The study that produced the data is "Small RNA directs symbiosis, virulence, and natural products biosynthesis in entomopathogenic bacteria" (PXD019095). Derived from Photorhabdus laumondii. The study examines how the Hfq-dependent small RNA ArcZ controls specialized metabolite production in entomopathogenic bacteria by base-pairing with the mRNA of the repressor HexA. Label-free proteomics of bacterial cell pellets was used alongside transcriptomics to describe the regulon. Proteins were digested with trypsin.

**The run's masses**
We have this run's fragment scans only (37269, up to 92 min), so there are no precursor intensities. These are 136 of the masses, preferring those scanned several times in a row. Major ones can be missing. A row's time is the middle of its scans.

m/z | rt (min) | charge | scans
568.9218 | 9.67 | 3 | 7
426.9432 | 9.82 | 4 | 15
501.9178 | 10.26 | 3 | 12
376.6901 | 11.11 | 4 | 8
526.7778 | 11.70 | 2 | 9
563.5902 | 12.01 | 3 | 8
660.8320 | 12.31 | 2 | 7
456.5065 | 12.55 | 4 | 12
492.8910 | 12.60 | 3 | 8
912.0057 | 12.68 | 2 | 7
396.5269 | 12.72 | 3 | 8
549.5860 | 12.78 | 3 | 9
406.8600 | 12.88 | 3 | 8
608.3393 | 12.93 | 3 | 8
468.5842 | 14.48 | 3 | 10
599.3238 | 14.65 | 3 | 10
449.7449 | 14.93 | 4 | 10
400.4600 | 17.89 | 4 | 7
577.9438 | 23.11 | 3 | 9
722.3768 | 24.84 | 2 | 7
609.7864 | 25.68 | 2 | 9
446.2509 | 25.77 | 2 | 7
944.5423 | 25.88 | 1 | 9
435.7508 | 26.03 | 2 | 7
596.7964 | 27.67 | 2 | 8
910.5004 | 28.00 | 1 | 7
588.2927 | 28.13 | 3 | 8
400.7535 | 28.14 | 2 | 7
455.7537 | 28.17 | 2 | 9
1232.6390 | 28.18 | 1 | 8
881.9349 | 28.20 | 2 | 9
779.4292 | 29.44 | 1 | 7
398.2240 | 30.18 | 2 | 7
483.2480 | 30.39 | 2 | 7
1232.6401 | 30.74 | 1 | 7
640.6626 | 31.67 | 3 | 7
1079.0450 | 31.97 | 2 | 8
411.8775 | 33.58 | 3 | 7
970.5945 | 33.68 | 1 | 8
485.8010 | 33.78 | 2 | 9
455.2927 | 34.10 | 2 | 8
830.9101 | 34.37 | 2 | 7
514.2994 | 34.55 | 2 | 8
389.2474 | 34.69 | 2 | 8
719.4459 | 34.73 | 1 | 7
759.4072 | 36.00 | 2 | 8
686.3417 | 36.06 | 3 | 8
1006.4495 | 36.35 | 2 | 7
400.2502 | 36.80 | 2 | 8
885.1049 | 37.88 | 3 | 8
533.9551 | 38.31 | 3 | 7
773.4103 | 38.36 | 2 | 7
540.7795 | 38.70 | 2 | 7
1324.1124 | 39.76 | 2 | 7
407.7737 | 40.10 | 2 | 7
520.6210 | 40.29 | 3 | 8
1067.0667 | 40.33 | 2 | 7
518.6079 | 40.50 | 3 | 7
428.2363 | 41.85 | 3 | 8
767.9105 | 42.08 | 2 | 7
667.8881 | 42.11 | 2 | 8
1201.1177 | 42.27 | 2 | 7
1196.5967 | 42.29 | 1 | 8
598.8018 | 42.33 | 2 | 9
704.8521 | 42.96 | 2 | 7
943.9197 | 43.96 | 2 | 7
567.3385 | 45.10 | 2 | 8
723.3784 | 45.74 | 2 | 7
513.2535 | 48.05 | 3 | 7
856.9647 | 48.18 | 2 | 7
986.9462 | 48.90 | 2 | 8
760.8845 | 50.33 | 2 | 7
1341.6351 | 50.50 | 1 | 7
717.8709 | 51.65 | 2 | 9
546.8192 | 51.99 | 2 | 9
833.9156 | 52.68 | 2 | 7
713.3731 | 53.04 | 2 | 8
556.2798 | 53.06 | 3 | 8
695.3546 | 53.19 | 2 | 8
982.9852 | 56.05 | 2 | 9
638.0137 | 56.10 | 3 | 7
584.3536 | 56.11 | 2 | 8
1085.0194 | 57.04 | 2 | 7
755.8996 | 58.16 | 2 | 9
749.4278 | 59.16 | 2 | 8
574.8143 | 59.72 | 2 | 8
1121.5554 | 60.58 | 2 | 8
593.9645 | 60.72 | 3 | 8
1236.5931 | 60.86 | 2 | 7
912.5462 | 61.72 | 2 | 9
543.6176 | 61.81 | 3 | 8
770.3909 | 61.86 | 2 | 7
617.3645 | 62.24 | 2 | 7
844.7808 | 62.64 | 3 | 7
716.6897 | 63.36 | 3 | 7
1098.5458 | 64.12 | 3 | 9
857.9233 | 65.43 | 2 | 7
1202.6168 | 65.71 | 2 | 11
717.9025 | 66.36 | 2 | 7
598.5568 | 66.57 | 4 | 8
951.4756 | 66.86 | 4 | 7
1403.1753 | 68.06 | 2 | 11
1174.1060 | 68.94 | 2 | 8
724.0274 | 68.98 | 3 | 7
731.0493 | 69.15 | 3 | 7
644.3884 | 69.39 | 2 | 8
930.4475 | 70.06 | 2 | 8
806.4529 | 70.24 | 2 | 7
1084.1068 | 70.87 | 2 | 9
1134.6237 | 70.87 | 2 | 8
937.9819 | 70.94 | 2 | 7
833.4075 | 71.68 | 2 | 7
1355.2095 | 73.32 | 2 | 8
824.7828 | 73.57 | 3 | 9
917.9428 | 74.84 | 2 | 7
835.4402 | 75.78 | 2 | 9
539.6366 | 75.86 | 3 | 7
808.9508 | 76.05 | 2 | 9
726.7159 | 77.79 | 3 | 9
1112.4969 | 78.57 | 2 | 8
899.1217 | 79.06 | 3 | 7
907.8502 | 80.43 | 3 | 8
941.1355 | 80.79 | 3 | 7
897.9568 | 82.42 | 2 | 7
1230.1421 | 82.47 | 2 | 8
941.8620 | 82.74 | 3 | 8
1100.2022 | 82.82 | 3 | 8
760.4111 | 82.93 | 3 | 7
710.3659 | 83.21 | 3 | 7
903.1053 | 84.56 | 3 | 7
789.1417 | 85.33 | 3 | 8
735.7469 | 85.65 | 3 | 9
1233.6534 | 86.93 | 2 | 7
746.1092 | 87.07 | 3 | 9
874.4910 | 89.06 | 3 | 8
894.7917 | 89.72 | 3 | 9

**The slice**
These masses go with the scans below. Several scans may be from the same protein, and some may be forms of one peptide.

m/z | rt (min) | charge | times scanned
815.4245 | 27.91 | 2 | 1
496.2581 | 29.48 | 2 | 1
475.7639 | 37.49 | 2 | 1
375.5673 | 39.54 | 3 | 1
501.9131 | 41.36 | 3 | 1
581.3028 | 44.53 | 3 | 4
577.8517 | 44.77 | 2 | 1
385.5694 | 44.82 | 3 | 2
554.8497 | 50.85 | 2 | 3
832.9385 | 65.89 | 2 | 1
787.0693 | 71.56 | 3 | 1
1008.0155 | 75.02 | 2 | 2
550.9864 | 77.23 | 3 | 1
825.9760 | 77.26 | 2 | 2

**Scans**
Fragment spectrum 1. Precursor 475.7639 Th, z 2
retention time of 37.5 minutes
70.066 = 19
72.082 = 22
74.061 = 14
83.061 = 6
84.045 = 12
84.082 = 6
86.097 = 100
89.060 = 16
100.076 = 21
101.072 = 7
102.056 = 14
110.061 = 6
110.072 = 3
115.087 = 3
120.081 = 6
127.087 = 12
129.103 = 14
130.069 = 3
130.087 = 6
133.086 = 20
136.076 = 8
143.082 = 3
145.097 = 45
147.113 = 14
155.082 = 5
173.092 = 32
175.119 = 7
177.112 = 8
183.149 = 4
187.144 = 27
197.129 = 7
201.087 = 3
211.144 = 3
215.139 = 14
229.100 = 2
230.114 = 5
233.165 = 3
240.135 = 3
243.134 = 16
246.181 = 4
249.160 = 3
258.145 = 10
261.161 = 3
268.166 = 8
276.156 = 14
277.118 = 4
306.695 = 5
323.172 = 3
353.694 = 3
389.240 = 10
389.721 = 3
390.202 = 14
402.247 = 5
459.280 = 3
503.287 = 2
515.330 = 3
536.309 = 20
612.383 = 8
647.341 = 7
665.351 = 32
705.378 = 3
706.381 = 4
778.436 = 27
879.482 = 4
Assignment: ATIEFLEK
Reliability: 0.99
Source protein: Oligoribonuclease (orn, Q7MYS8)
Annotated peaks:
imm T 74.061
imm E-H2O 84.045
imm K-NH3 84.082
imm L/I 86.097
imm E 102.056
imm F 120.081
y1-H2O 129.103
y1-NH3 130.087
a2 145.097
y1 147.113
b2-H2O 155.082
b2 173.092
int. TI-CO 187.144
int. TI-H2O 197.129
int. TI 215.139
int. FL-CO 233.165
int. IE 243.134
y2-H2O 258.145
int. FL 261.161
b3-H2O 268.166
y2 276.156
int. EF 277.118
y3 389.240
y6^2 389.721
int. IEF 390.202
int. IEFL 503.287
y4 536.309
y5-H2O 647.341
y5 665.351
y6 778.436
y7 879.482

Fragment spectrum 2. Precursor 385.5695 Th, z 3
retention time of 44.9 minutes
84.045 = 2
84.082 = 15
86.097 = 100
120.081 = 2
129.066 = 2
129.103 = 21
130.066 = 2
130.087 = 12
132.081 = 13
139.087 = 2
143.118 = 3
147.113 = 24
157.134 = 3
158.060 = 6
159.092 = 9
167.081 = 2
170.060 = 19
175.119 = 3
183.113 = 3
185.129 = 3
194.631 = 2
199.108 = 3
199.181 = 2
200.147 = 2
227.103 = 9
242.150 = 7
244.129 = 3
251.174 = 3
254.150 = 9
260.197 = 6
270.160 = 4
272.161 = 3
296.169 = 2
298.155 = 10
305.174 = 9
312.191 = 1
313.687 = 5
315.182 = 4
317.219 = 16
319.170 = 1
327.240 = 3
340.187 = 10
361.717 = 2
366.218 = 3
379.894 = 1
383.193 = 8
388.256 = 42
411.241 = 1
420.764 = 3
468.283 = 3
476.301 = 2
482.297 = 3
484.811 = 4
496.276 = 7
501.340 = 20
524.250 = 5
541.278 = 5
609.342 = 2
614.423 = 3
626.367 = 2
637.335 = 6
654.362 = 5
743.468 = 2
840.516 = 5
Assignment: WKPEILAGLK
Reliability: 0.99
Source protein: Oligoribonuclease (orn, Q7MYS8)
Annotated peaks:
imm E-H2O 84.045
imm K-NH3 84.082
imm L/I 86.097
int. AG 129.066
y1-H2O 129.103
y1-NH3 130.087
y1 147.113
int. LA-CO 157.134
imm W 159.092
int. LA 185.129
y4^2 194.631
int. PE-CO 199.108
int. PE 227.103
int. LAG 242.150
y5^2 251.174
y2 260.197
b2-NH3 298.155
b2 315.182
y3 317.219
b5-NH3^2 319.170
int. PEI 340.187
prec-NH3^3 379.894
y4 388.256
y8^2 420.764
int. KPEI 468.283
y9-NH3^2 476.301
y9^2 484.811
y5 501.340
b4-NH3 524.250
b4 541.278
y6 614.423
a5 626.367
b5-NH3 637.335
b5 654.362
y7 743.468
y8 840.516

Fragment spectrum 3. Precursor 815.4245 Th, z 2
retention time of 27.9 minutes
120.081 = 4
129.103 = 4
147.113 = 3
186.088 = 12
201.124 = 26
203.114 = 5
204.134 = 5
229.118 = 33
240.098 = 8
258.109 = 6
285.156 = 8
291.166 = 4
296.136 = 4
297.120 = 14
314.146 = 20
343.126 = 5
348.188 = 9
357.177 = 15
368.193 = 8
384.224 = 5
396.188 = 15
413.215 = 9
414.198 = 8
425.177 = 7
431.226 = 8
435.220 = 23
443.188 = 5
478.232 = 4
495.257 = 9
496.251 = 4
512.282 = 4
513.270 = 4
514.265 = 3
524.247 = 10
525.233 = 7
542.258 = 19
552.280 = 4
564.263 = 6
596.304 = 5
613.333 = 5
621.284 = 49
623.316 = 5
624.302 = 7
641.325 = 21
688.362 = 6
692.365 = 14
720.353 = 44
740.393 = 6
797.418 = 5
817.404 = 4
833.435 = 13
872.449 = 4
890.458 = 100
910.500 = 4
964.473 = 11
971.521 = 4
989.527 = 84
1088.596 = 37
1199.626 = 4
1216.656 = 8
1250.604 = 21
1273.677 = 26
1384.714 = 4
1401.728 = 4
Assignment: VEQGQVVGIVGESGSGK
Reliability: 0.99
Source protein: ABC-type dipeptide transporter (dppD, A0A6L9JQ09)
Annotated peaks:
y1-H2O 129.103
y1 147.113
int. QG 186.088
a2 201.124
y2 204.134
b2 229.118
int. EQ-H2O 240.098
int. EQ 258.109
int. GQV 285.156
y3 291.166
int. QGQ 314.146
y4 348.188
b3 357.177
int. GQVV 384.224
b4-H2O 396.188
int. QGQV 413.215
b4 414.198
y5 435.220
int. EQGQ 443.188
a5 514.265
b5-H2O 524.247
b5-NH3 525.233
b5 542.258
y6 564.263
a6 613.333
y7 621.284
b6-H2O 623.316
b6-NH3 624.302
b6 641.325
y15-H2O^2 692.365
y8 720.353
b7 740.393
b8 797.418
y9 833.435
y10-H2O 872.449
y10 890.458
b9 910.500
y11-H2O 971.521
y11 989.527
y12 1088.596
y13-NH3 1199.626
y13 1216.656
y14 1273.677
y15-NH3 1384.714
y15 1401.728

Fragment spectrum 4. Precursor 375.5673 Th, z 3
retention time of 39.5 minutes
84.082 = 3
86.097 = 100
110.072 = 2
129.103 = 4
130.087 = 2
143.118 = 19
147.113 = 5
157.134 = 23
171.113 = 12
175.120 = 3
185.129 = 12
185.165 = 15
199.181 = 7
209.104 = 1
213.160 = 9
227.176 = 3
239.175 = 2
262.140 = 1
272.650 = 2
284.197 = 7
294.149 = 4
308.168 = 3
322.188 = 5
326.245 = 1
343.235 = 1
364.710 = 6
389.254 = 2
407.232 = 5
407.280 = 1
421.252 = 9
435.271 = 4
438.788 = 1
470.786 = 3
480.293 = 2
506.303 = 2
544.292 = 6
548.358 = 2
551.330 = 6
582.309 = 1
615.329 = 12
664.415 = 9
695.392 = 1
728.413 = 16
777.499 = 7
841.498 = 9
Assignment: LAVLLAHLM[+15.9949]K
Reliability: 0.99
Source protein: DUF29 family protein (GPY51_09595, A0A6L9JLR7)
Annotated peaks:
imm K-NH3 84.082
imm L/I 86.097
imm H 110.072
y1-H2O 129.103
y1-NH3 130.087
int. AV-CO 143.118
y1 147.113
a2 157.134
int. AV 171.113
b2 185.129
int. VL-CO 185.165
int. LL-CO 199.181
int. AH 209.104
int. VL 213.160
int. LL 227.176
y4^2 272.650
b3 284.197
y2 294.149
y5^2 308.168
int. LAH 322.188
int. VLL 326.245
y3-CH4SO 343.235
y6^2 364.710
y7-CH4SO^2 389.254
y3 407.232
y7^2 421.252
int. LLAH 435.271
y8-CH4SO^2 438.788
y8^2 470.786
y4-CH4SO 480.293
y9^2 506.303
y4 544.292
y5-CH4SO 551.330
y5 615.329
y6-CH4SO 664.415
y6 728.413
y7-CH4SO 777.499
y7 841.498

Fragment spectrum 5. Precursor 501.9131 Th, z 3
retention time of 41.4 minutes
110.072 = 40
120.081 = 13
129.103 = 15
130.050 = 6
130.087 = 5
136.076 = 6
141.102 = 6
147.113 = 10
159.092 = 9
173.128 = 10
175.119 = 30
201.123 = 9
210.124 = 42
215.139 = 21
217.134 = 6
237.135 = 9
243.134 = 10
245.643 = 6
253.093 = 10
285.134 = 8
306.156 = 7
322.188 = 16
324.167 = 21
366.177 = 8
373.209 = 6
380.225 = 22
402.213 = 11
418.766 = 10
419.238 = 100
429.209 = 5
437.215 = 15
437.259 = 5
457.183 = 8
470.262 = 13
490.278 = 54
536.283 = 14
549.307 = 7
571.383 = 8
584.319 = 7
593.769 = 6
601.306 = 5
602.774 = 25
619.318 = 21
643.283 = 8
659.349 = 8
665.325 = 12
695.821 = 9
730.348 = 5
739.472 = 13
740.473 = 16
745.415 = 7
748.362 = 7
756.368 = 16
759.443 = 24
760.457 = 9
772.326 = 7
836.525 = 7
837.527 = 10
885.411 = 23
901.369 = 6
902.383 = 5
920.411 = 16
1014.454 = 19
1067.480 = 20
Assignment: LSVHFGDEEAPFR
Reliability: 0.99
Source protein: ABC-type dipeptide transporter (dppD, A0A6L9JQ09)
Annotated peaks:
imm H 110.072
imm F 120.081
a2 173.128
y1 175.119
b2 201.123
y3^2 210.124
int. VH 237.135
y4^2 245.643
int. HF 285.134
int. SVH-H2O 306.156
y2 322.188
int. SVH 324.167
y3-NH3 402.213
y3 419.238
int. HFGD 457.183
y4 490.278
b5 584.319
y10-H2O^2 593.769
y5-H2O 601.306
y10^2 602.774
y5 619.318
y12^2 695.821
y6-H2O 730.348
y6 748.362
b7 756.368
b8 885.411
y8 920.411
b9 1014.454
y9 1067.480
Likely interfering peptide: HDLAVEPPAPTILK/3 at m/z 500.95, with y1 147.113, b2 253.093, b3 366.177, b4 437.215, b5 536.283, y5 571.383, b6 665.325, y7 739.472, y8 836.525

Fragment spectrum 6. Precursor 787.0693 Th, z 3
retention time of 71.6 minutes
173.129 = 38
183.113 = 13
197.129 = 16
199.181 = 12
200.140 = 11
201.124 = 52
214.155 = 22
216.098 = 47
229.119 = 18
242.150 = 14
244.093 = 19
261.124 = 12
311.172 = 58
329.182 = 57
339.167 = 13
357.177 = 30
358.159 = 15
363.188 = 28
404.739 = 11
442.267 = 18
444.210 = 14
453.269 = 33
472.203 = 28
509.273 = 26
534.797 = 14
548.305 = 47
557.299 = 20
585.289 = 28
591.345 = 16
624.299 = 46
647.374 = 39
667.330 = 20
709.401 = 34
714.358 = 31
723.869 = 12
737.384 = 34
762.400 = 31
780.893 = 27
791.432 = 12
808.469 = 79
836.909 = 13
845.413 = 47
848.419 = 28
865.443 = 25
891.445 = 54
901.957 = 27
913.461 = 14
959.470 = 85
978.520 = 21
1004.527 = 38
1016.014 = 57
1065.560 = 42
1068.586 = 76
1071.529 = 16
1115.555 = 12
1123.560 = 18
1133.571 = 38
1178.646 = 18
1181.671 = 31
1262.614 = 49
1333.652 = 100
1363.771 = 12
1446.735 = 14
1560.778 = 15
Assignment: LSQIDIENIAEEIEDVGKSEK
Reliability: 0.99
Source protein: DUF29 family protein (GPY51_09595, A0A6L9JLR7)
Annotated peaks:
a2 173.129
b2-H2O 183.113
b2 201.124
int. QI-CO 214.155
int. SQ 216.098
int. ID 229.119
int. QI 242.150
int. EN 244.093
b3-H2O 311.172
b3 329.182
int. QID 357.177
int. DIE 358.159
y3 363.188
b4 442.267
int. SQID 444.210
int. DIEN 472.203
y5 548.305
b5 557.299
y6 647.374
y12^2 667.330
y13^2 723.869
y7 762.400
y14^2 780.893
y15-NH3^2 836.909
y15^2 845.413
y8 891.445
y16^2 901.957
b8 913.461
y17^2 959.470
y9 1004.527
y18^2 1016.014
y19-NH3^2 1071.529
y10-H2O 1115.555
y20^2 1123.560
y10 1133.571
y11 1262.614
y12 1333.652
y13 1446.735
y14 1560.778

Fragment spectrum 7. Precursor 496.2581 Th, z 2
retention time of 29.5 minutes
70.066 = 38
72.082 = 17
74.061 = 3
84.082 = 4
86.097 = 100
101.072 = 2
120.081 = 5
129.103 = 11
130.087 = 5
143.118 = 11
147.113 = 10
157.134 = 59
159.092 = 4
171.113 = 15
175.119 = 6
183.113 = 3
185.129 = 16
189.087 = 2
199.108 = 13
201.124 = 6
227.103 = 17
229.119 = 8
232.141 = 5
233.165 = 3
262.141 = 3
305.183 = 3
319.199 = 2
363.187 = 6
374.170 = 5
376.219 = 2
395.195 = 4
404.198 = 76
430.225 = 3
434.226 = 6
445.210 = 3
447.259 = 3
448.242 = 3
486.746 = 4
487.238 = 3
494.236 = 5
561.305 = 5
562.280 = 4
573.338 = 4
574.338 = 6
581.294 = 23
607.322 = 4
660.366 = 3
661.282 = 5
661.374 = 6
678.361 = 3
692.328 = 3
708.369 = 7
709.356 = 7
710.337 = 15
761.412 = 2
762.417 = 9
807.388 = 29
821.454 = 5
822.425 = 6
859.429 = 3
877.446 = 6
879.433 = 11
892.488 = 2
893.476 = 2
Assignment: ALPEFATDK
Reliability: 0.99
Source protein: ABC-type dipeptide transporter (dppD, A0A6L9JQ09)
Annotated peaks:
imm P 70.066
imm T 74.061
imm K-NH3 84.082
imm L/I 86.097
imm F 120.081
y1-H2O 129.103
y1-NH3 130.087
y1 147.113
a2 157.134
b2 185.129
int. PE-CO 199.108
int. PE 227.103
y2 262.141
y3 363.187
int. PEF 374.170
y7-H2O^2 395.195
y7^2 404.198
y4 434.226
int. PEFA 445.210
y5 581.294
int. PEFATD 661.282
y6-H2O 692.328
y6 710.337
y7 807.388

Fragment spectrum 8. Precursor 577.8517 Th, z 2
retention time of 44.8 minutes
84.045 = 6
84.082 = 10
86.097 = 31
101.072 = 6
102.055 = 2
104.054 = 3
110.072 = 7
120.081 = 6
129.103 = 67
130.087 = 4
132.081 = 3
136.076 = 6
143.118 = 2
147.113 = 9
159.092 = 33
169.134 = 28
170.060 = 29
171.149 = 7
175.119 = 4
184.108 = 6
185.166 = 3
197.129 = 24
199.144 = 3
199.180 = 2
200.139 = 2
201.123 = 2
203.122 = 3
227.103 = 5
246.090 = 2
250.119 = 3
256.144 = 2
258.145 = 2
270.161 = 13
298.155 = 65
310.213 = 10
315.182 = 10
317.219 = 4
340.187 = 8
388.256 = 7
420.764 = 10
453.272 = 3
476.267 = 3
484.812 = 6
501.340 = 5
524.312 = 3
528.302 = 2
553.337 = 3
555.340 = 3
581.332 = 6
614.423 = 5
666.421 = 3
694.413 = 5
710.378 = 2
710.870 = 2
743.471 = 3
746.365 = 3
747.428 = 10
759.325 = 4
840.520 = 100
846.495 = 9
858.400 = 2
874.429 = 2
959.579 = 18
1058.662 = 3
Same neutral mass as scan 2, in a different charge state and at about the same time. Shared peaks include scan 2's y3, y4, y5, y6, y7, y8, y8^2 and y9^2.
Assignment: WKPEILAGLK
Reliability: 0.99
Source protein: Oligoribonuclease (orn, Q7MYS8)
Annotated peaks:
imm E-H2O 84.045
imm K-NH3 84.082
imm L/I 86.097
imm E 102.055
y1-H2O 129.103
y1-NH3 130.087
y1 147.113
imm W 159.092
int. PE 227.103
b2-NH3 298.155
b2 315.182
y3 317.219
int. PEI 340.187
y4 388.256
y8^2 420.764
int. PEIL 453.272
y9^2 484.812
y5 501.340
int. PEILA 524.312
int. PEILAG 581.332
y6 614.423
y7 743.471
y8 840.520

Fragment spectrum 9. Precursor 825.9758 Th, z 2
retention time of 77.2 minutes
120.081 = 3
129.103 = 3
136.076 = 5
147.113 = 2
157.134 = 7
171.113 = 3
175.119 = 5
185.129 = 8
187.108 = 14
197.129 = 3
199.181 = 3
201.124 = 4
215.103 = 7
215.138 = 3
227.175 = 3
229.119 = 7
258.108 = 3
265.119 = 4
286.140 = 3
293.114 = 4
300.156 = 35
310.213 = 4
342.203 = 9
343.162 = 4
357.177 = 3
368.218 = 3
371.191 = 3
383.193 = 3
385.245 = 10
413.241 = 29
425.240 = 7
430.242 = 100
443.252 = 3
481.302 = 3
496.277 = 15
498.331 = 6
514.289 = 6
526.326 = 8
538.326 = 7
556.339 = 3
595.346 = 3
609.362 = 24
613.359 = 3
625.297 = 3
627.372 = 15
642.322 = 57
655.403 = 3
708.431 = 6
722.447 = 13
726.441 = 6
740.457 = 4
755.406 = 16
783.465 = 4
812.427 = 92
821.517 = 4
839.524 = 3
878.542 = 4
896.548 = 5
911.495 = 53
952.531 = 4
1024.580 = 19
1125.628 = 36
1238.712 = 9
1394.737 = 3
Assignment: AIDLLTLVGIPDPASR
Reliability: 0.99
Source protein: ABC-type dipeptide transporter (dppD, A0A6L9JQ09)
Annotated peaks:
a2 157.134
int. GI 171.113
y1 175.119
b2 185.129
int. LT-H2O 197.129
int. LL-CO 199.181
int. ID-CO 201.124
int. LT 215.138
int. LL 227.175
int. ID 229.119
b3 300.156
int. IDL 342.203
int. GIPD 383.193
a4 385.245
b4 413.241
y4 430.242
int. DLLT 443.252
a5 498.331
b5 526.326
b6-H2O 609.362
y6-NH3 625.297
b6 627.372
y6 642.322
b7-H2O 722.447
b7 740.457
y7 755.406
y8 812.427
b8-H2O 821.517
b8 839.524
b9-H2O 878.542
b9 896.548
y9 911.495
y10 1024.580
y11 1125.628
y12 1238.712

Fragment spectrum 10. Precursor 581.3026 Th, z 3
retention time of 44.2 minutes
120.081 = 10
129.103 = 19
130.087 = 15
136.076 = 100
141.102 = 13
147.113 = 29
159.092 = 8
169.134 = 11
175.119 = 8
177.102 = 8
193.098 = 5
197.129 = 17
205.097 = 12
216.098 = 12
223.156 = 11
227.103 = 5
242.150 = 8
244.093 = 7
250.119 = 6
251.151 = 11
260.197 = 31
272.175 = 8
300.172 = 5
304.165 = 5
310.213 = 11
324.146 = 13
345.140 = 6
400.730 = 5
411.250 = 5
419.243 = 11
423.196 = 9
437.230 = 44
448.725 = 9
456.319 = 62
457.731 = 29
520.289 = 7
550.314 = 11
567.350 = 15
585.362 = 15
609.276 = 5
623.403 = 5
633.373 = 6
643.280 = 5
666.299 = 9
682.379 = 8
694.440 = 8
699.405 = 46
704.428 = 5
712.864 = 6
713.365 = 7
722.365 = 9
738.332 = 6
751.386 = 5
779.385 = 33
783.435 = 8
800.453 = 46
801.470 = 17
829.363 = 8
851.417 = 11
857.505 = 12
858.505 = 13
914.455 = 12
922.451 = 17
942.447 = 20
Assignment: no peptide assigned

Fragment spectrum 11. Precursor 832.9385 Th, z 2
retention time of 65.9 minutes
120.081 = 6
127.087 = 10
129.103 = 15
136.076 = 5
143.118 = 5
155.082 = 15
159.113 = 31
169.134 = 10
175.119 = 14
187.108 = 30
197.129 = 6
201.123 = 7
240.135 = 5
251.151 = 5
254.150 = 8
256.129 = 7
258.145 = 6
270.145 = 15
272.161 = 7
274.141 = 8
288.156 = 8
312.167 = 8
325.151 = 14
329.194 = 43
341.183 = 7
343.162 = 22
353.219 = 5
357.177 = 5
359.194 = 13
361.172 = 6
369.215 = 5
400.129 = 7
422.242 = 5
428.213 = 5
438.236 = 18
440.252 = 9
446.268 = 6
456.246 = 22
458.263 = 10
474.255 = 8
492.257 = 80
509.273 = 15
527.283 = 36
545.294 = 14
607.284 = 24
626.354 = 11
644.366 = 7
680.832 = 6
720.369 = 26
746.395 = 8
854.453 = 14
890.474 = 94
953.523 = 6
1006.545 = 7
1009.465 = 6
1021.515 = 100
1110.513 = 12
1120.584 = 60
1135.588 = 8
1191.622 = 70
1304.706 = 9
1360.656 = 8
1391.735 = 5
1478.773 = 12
Assignment: SVSSLAVMGLIDYPGR
Reliability: 0.99
Source protein: ABC-type dipeptide transporter (dppD, A0A6L9JQ09)
Annotated peaks:
int. PG-CO 127.087
imm Y 136.076
int. PG 155.082
a2 159.113
y1 175.119
b2 187.108
int. SL 201.123
int. SLA-H2O 254.150
b3-H2O 256.129
int. SSL-H2O 270.145
int. SLA 272.161
b3 274.141
int. SSL 288.156
y3-NH3 312.167
y3 329.194
b4-H2O 343.162
int. SSLA 359.194
b4 361.172
a5 446.268
b5-H2O 456.246
b5 474.255
y4 492.257
b6-H2O 527.283
b6 545.294
y5 607.284
b7-H2O 626.354
b7 644.366
y6 720.369
y8 890.474
y9 1021.515
y10 1120.584
y11 1191.622
y12 1304.706
y13 1391.735
y14 1478.773

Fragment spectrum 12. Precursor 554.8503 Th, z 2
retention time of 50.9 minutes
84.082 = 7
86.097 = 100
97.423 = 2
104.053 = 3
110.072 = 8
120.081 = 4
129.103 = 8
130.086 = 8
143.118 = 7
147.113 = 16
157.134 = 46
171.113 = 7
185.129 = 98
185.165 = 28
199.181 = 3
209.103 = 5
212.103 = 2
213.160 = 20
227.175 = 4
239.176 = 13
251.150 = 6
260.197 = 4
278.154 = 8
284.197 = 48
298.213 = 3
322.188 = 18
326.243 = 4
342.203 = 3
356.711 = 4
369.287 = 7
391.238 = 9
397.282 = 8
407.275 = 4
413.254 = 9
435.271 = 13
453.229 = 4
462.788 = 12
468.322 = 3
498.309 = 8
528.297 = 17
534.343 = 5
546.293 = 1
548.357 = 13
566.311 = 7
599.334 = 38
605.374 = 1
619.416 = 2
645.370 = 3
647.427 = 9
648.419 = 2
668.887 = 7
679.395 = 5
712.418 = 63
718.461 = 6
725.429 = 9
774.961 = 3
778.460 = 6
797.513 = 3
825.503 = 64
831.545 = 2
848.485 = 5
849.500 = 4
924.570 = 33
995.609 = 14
Compared with scan 4, the neutral mass is about 15.99 Da lighter. The peaks in common include scan 4's b2, b3 and y1. Shifted by that mass: that scan's y2 to 278.154, y3 to 391.238, y4 to 528.297, y5 to 599.334, y6 to 712.418.
Assignment: LAVLLAHLMK
Reliability: 0.99
Source protein: DUF29 family protein (GPY51_09595, A0A6L9JLR7)
Annotated peaks:
imm K-NH3 84.082
imm L/I 86.097
imm M 104.053
imm H 110.072
y1-H2O 129.103
y1-NH3 130.086
int. AV-CO 143.118
y1 147.113
a2 157.134
int. AV 171.113
b2 185.129
int. VL-CO 185.165
int. LL-CO 199.181
int. AH 209.103
int. VL 213.160
int. LL 227.175
int. HL 251.150
y2 278.154
b3 284.197
int. LLA 298.213
int. LAH 322.188
int. VLL 326.243
y6^2 356.711
a4 369.287
y3 391.238
b4 397.282
b8-H2O^2 407.275
y7^2 413.254
int. LLAH 435.271
int. AHLM 453.229
y8^2 462.788
y9^2 498.309
y4 528.297
y5 599.334
y6 712.418
b7 718.461
y7 825.503
b8 831.545
y8 924.570
y9 995.609

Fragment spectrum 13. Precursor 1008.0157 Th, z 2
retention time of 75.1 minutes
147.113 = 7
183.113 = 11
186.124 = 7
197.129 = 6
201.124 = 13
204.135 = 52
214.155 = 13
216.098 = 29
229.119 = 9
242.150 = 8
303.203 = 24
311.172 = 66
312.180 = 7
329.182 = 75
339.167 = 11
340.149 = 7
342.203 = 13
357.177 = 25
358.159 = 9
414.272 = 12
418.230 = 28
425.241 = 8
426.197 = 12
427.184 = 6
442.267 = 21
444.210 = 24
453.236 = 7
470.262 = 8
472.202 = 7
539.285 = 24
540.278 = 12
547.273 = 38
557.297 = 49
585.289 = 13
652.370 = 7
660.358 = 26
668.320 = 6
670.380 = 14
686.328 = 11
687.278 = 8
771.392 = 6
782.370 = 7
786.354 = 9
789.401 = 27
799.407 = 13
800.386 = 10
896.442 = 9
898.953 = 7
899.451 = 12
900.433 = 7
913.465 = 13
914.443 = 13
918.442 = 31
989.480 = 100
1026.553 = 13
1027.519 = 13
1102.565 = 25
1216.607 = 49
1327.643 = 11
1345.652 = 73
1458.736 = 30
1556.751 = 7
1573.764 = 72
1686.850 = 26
Compared with scan 6, this peptide measures about 344.17 Da lighter. Recurring here: that scan's b2, b3, b4, b5 and b8. Shifted by that mass: that scan's y5 to 204.135 (y2 here), y6 to 303.203 (y3 here), y7 to 418.230 (y4 here), y8 to 547.273 (y5 here), y9 to 660.358 (y6 here).
Assignment: LSQIDIENIAEEIEDVGK
Reliability: 0.99
Source protein: DUF29 family protein (GPY51_09595, A0A6L9JLR7)
Annotated peaks:
y1 147.113
b2-H2O 183.113
y2-H2O 186.124
b2 201.124
y2 204.135
int. QI-CO 214.155
int. SQ 216.098
int. ID 229.119
int. QI 242.150
y3 303.203
b3-H2O 311.172
b3-H2O M+1 312.180
b3 329.182
int. DIE-H2O 340.149
int. IDI 342.203
int. QID 357.177
int. DIE 358.159
a4 414.272
y4 418.230
b4-NH3 425.241
b4 442.267
int. SQID 444.210
int. QIDI 470.262
int. DIEN 472.202
b5-H2O 539.285
y5 547.273
b5 557.297
b6-H2O 652.370
y6 660.358
b6 670.380
y7-H2O 771.392
y7 789.401
b8-NH3 896.442
y16-H2O^2 898.953
y16-NH3^2 899.451
y8-H2O 900.433
b8 913.465
y8 918.442
y9 989.480
b9 1026.553
y10 1102.565
y11 1216.607
y12-H2O 1327.643
y12 1345.652
y13 1458.736
y14 1573.764
y15 1686.850

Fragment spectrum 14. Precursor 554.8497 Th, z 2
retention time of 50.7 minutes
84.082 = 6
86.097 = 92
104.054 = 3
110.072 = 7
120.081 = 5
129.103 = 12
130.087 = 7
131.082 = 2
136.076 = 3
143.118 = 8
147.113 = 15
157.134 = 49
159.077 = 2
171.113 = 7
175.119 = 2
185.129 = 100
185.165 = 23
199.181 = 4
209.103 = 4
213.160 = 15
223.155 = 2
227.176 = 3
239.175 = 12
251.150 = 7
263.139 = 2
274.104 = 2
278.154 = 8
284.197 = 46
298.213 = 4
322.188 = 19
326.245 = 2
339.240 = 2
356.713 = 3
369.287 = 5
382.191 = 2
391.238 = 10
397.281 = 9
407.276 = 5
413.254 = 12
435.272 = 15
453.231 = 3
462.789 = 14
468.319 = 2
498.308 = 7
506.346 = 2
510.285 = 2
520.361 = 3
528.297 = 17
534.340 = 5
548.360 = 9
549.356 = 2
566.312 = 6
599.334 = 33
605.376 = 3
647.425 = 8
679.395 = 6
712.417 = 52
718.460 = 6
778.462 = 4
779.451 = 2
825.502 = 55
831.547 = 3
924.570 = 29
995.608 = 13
The same precursor as scan 12 and at about the same time. The peaks in common include scan 12's y6, y6^2, y7, y7^2, y8, y8^2, y9 and y9^2.
Assignment: LAVLLAHLMK
Reliability: 0.99
Source protein: DUF29 family protein (GPY51_09595, A0A6L9JLR7)
Annotated peaks:
imm K-NH3 84.082
imm L/I 86.097
imm M 104.054
imm H 110.072
y1-H2O 129.103
y1-NH3 130.087
int. AV-CO 143.118
y1 147.113
a2 157.134
int. AV 171.113
b2 185.129
int. VL-CO 185.165
int. LL-CO 199.181
int. AH 209.103
int. VL 213.160
int. HL-CO 223.155
int. LL 227.176
int. HL 251.150
y2 278.154
b3 284.197
int. LLA 298.213
int. LAH 322.188
int. VLL 326.245
y6^2 356.713
a4 369.287
int. HLM 382.191
y3 391.238
b4 397.281
b8-H2O^2 407.276
y7^2 413.254
int. LLAH 435.272
int. AHLM 453.231
y8^2 462.789
y9^2 498.308
y4-H2O 510.285
y4 528.297
y5 599.334
y6 712.417
b7 718.460
y7 825.502
b8 831.547
y8 924.570
y9 995.608

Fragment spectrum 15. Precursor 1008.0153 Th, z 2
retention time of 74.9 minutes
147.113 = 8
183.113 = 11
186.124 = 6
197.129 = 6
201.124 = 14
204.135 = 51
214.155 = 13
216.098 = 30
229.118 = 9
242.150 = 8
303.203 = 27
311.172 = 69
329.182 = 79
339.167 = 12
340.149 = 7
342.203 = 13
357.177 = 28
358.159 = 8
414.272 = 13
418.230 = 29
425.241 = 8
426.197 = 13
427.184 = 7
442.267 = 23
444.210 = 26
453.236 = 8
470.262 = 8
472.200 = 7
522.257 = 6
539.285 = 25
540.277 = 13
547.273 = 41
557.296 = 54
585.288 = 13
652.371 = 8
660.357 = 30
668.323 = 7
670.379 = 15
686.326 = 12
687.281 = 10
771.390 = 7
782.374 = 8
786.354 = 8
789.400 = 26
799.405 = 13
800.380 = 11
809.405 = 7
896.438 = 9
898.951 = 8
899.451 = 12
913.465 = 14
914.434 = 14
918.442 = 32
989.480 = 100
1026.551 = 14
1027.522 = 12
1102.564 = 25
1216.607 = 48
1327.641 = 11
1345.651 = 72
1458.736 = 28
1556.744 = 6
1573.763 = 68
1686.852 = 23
The same precursor as scan 13 and at about the same time. The peaks in common include scan 13's y8, y9, y10, y11, y12, y13, y14 and y15.
Assignment: LSQIDIENIAEEIEDVGK
Reliability: 0.99
Source protein: DUF29 family protein (GPY51_09595, A0A6L9JLR7)
Annotated peaks:
y1 147.113
b2-H2O 183.113
y2-H2O 186.124
b2 201.124
y2 204.135
int. QI-CO 214.155
int. SQ 216.098
int. ID 229.118
int. QI 242.150
y3 303.203
b3-H2O 311.172
b3 329.182
int. DIE-H2O 340.149
int. IDI 342.203
int. QID 357.177
int. DIE 358.159
a4 414.272
y4 418.230
b4-NH3 425.241
b4 442.267
int. SQID 444.210
int. QIDI 470.262
int. DIEN 472.200
b5-H2O 539.285
y5 547.273
b5 557.296
b6-H2O 652.371
y6 660.357
b6 670.379
y7-H2O 771.390
y7 789.400
b8-NH3 896.438
y16-H2O^2 898.951
y16-NH3^2 899.451
b8 913.465
y8 918.442
y9 989.480
b9 1026.551
y10 1102.564
y11 1216.607
y12-H2O 1327.641
y12 1345.651
y13 1458.736
y14-NH3 1556.744
y14 1573.763
y15 1686.852

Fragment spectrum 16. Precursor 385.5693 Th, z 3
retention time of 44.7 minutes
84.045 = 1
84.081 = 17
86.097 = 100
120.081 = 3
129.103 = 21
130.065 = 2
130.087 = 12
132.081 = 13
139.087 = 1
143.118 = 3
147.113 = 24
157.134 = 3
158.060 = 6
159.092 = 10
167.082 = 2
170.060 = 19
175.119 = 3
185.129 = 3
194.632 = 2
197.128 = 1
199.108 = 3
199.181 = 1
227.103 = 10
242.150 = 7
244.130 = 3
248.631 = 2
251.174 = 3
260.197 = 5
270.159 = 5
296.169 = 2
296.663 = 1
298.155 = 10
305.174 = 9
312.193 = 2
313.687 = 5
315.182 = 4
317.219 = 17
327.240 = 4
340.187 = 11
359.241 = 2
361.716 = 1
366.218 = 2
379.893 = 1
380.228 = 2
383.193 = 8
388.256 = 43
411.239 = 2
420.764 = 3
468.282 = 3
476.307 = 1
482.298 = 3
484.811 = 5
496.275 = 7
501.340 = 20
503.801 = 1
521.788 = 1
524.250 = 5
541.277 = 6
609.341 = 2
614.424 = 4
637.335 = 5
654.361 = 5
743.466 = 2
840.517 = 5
Same precursor as scan 2 and at about the same time. Recurring here: that scan's y4^2, y5, y5^2, y6, y7, y8, y8^2 and y9^2.
Assignment: WKPEILAGLK
Reliability: 0.99
Source protein: Oligoribonuclease (orn, Q7MYS8)
Annotated peaks:
imm E-H2O 84.045
imm K-NH3 84.081
imm L/I 86.097
y1-H2O 129.103
y1-NH3 130.087
y1 147.113
int. LA-CO 157.134
imm W 159.092
int. LA 185.129
y4^2 194.632
int. PE-CO 199.108
int. PE 227.103
int. LAG 242.150
y5^2 251.174
y2 260.197
b2-NH3 298.155
b2 315.182
y3 317.219
int. PEI 340.187
prec-NH3^3 379.893
prec-NH3^3 M+1 380.228
y4 388.256
y8^2 420.764
int. KPEI 468.282
y9^2 484.811
y5 501.340
b4-NH3 524.250
b4 541.277
y6 614.424
b5-NH3 637.335
b5 654.361
y7 743.466
y8 840.517

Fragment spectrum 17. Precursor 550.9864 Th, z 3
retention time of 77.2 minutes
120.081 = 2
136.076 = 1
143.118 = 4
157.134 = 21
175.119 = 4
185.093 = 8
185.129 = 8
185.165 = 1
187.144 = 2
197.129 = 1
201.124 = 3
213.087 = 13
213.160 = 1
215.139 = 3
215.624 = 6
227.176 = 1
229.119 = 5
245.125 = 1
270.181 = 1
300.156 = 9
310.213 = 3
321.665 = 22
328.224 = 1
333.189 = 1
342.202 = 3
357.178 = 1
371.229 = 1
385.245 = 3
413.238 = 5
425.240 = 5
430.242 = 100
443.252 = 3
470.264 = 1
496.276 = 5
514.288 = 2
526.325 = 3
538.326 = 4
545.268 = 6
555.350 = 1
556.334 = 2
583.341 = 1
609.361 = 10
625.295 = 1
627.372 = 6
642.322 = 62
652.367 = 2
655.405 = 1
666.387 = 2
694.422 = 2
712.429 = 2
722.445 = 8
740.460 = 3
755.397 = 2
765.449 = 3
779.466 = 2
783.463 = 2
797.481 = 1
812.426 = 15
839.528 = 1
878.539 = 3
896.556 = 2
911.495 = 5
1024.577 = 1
Same neutral mass as scan 9, in a different charge state and at about the same time. Recurring here: that scan's b7, b8, y1, y4, y6, y8, y9 and y10.
Assignment: AIDLLTLVGIPDPASR
Reliability: 0.99
Source protein: ABC-type dipeptide transporter (dppD, A0A6L9JQ09)
Annotated peaks:
a2 157.134
y1 175.119
int. PD-CO 185.093
b2 185.129
int. LV-CO 185.165
int. LT-CO 187.144
int. LT-H2O 197.129
int. ID-CO 201.124
int. PD 213.087
int. LV 213.160
int. LT 215.139
y4^2 215.624
int. LL 227.176
int. ID 229.119
y2-NH3 245.125
int. LVG 270.181
b3 300.156
int. LLT-H2O 310.213
y6^2 321.665
int. LLT 328.224
y3 333.189
int. IDL 342.202
int. TLVG 371.229
a4 385.245
b4 413.238
y4 430.242
int. DLLT 443.252
b5 526.325
y5 545.268
b6-H2O 609.361
y6-NH3 625.295
b6 627.372
y6 642.322
b7-H2O 722.445
b7 740.460
y8 812.426
b8 839.528
b9-H2O 878.539
y9 911.495
y10 1024.577

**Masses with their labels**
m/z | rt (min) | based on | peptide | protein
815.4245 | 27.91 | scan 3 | VEQGQVVGIVGESGSGK | dppD
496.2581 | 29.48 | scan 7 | ALPEFATDK | dppD
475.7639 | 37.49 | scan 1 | ATIEFLEK | orn
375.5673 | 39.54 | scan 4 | LAVLLAHLM[+15.9949]K | DUF29 family protein (A0A6L9JLR7)
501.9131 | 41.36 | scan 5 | LSVHFGDEEAPFR | dppD
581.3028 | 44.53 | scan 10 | no label | -
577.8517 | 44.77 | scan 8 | WKPEILAGLK | orn
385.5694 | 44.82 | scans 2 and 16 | WKPEILAGLK | orn
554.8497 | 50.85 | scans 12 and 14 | LAVLLAHLMK | DUF29 family protein (A0A6L9JLR7)
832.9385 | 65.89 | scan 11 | SVSSLAVMGLIDYPGR | dppD
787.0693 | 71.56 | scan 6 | LSQIDIENIAEEIEDVGKSEK | DUF29 family protein (A0A6L9JLR7)
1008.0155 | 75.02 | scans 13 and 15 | LSQIDIENIAEEIEDVGK | DUF29 family protein (A0A6L9JLR7)
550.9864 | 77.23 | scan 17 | AIDLLTLVGIPDPASR | dppD
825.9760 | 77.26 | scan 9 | AIDLLTLVGIPDPASR | dppD

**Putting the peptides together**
- Scans 1, 2, 8 and 16: 2 peptides of Oligoribonuclease (orn, Q7MYS8). These scans cover residues 88-95 and 144-153 of its 181 residues.
- Scans 3, 5, 7, 9, 11 and 17: 5 peptides of ABC-type dipeptide transporter (dppD, A0A6L9JQ09). These scans cover residues 9-21, 30-62, 131-146 and 256-264 of its 326 residues.
- Scans 4, 6, 12, 13, 14 and 15: 3 peptides of DUF29 family protein (GPY51_09595, A0A6L9JLR7). These scans cover residues 25-45 and 52-61 of its 143 residues.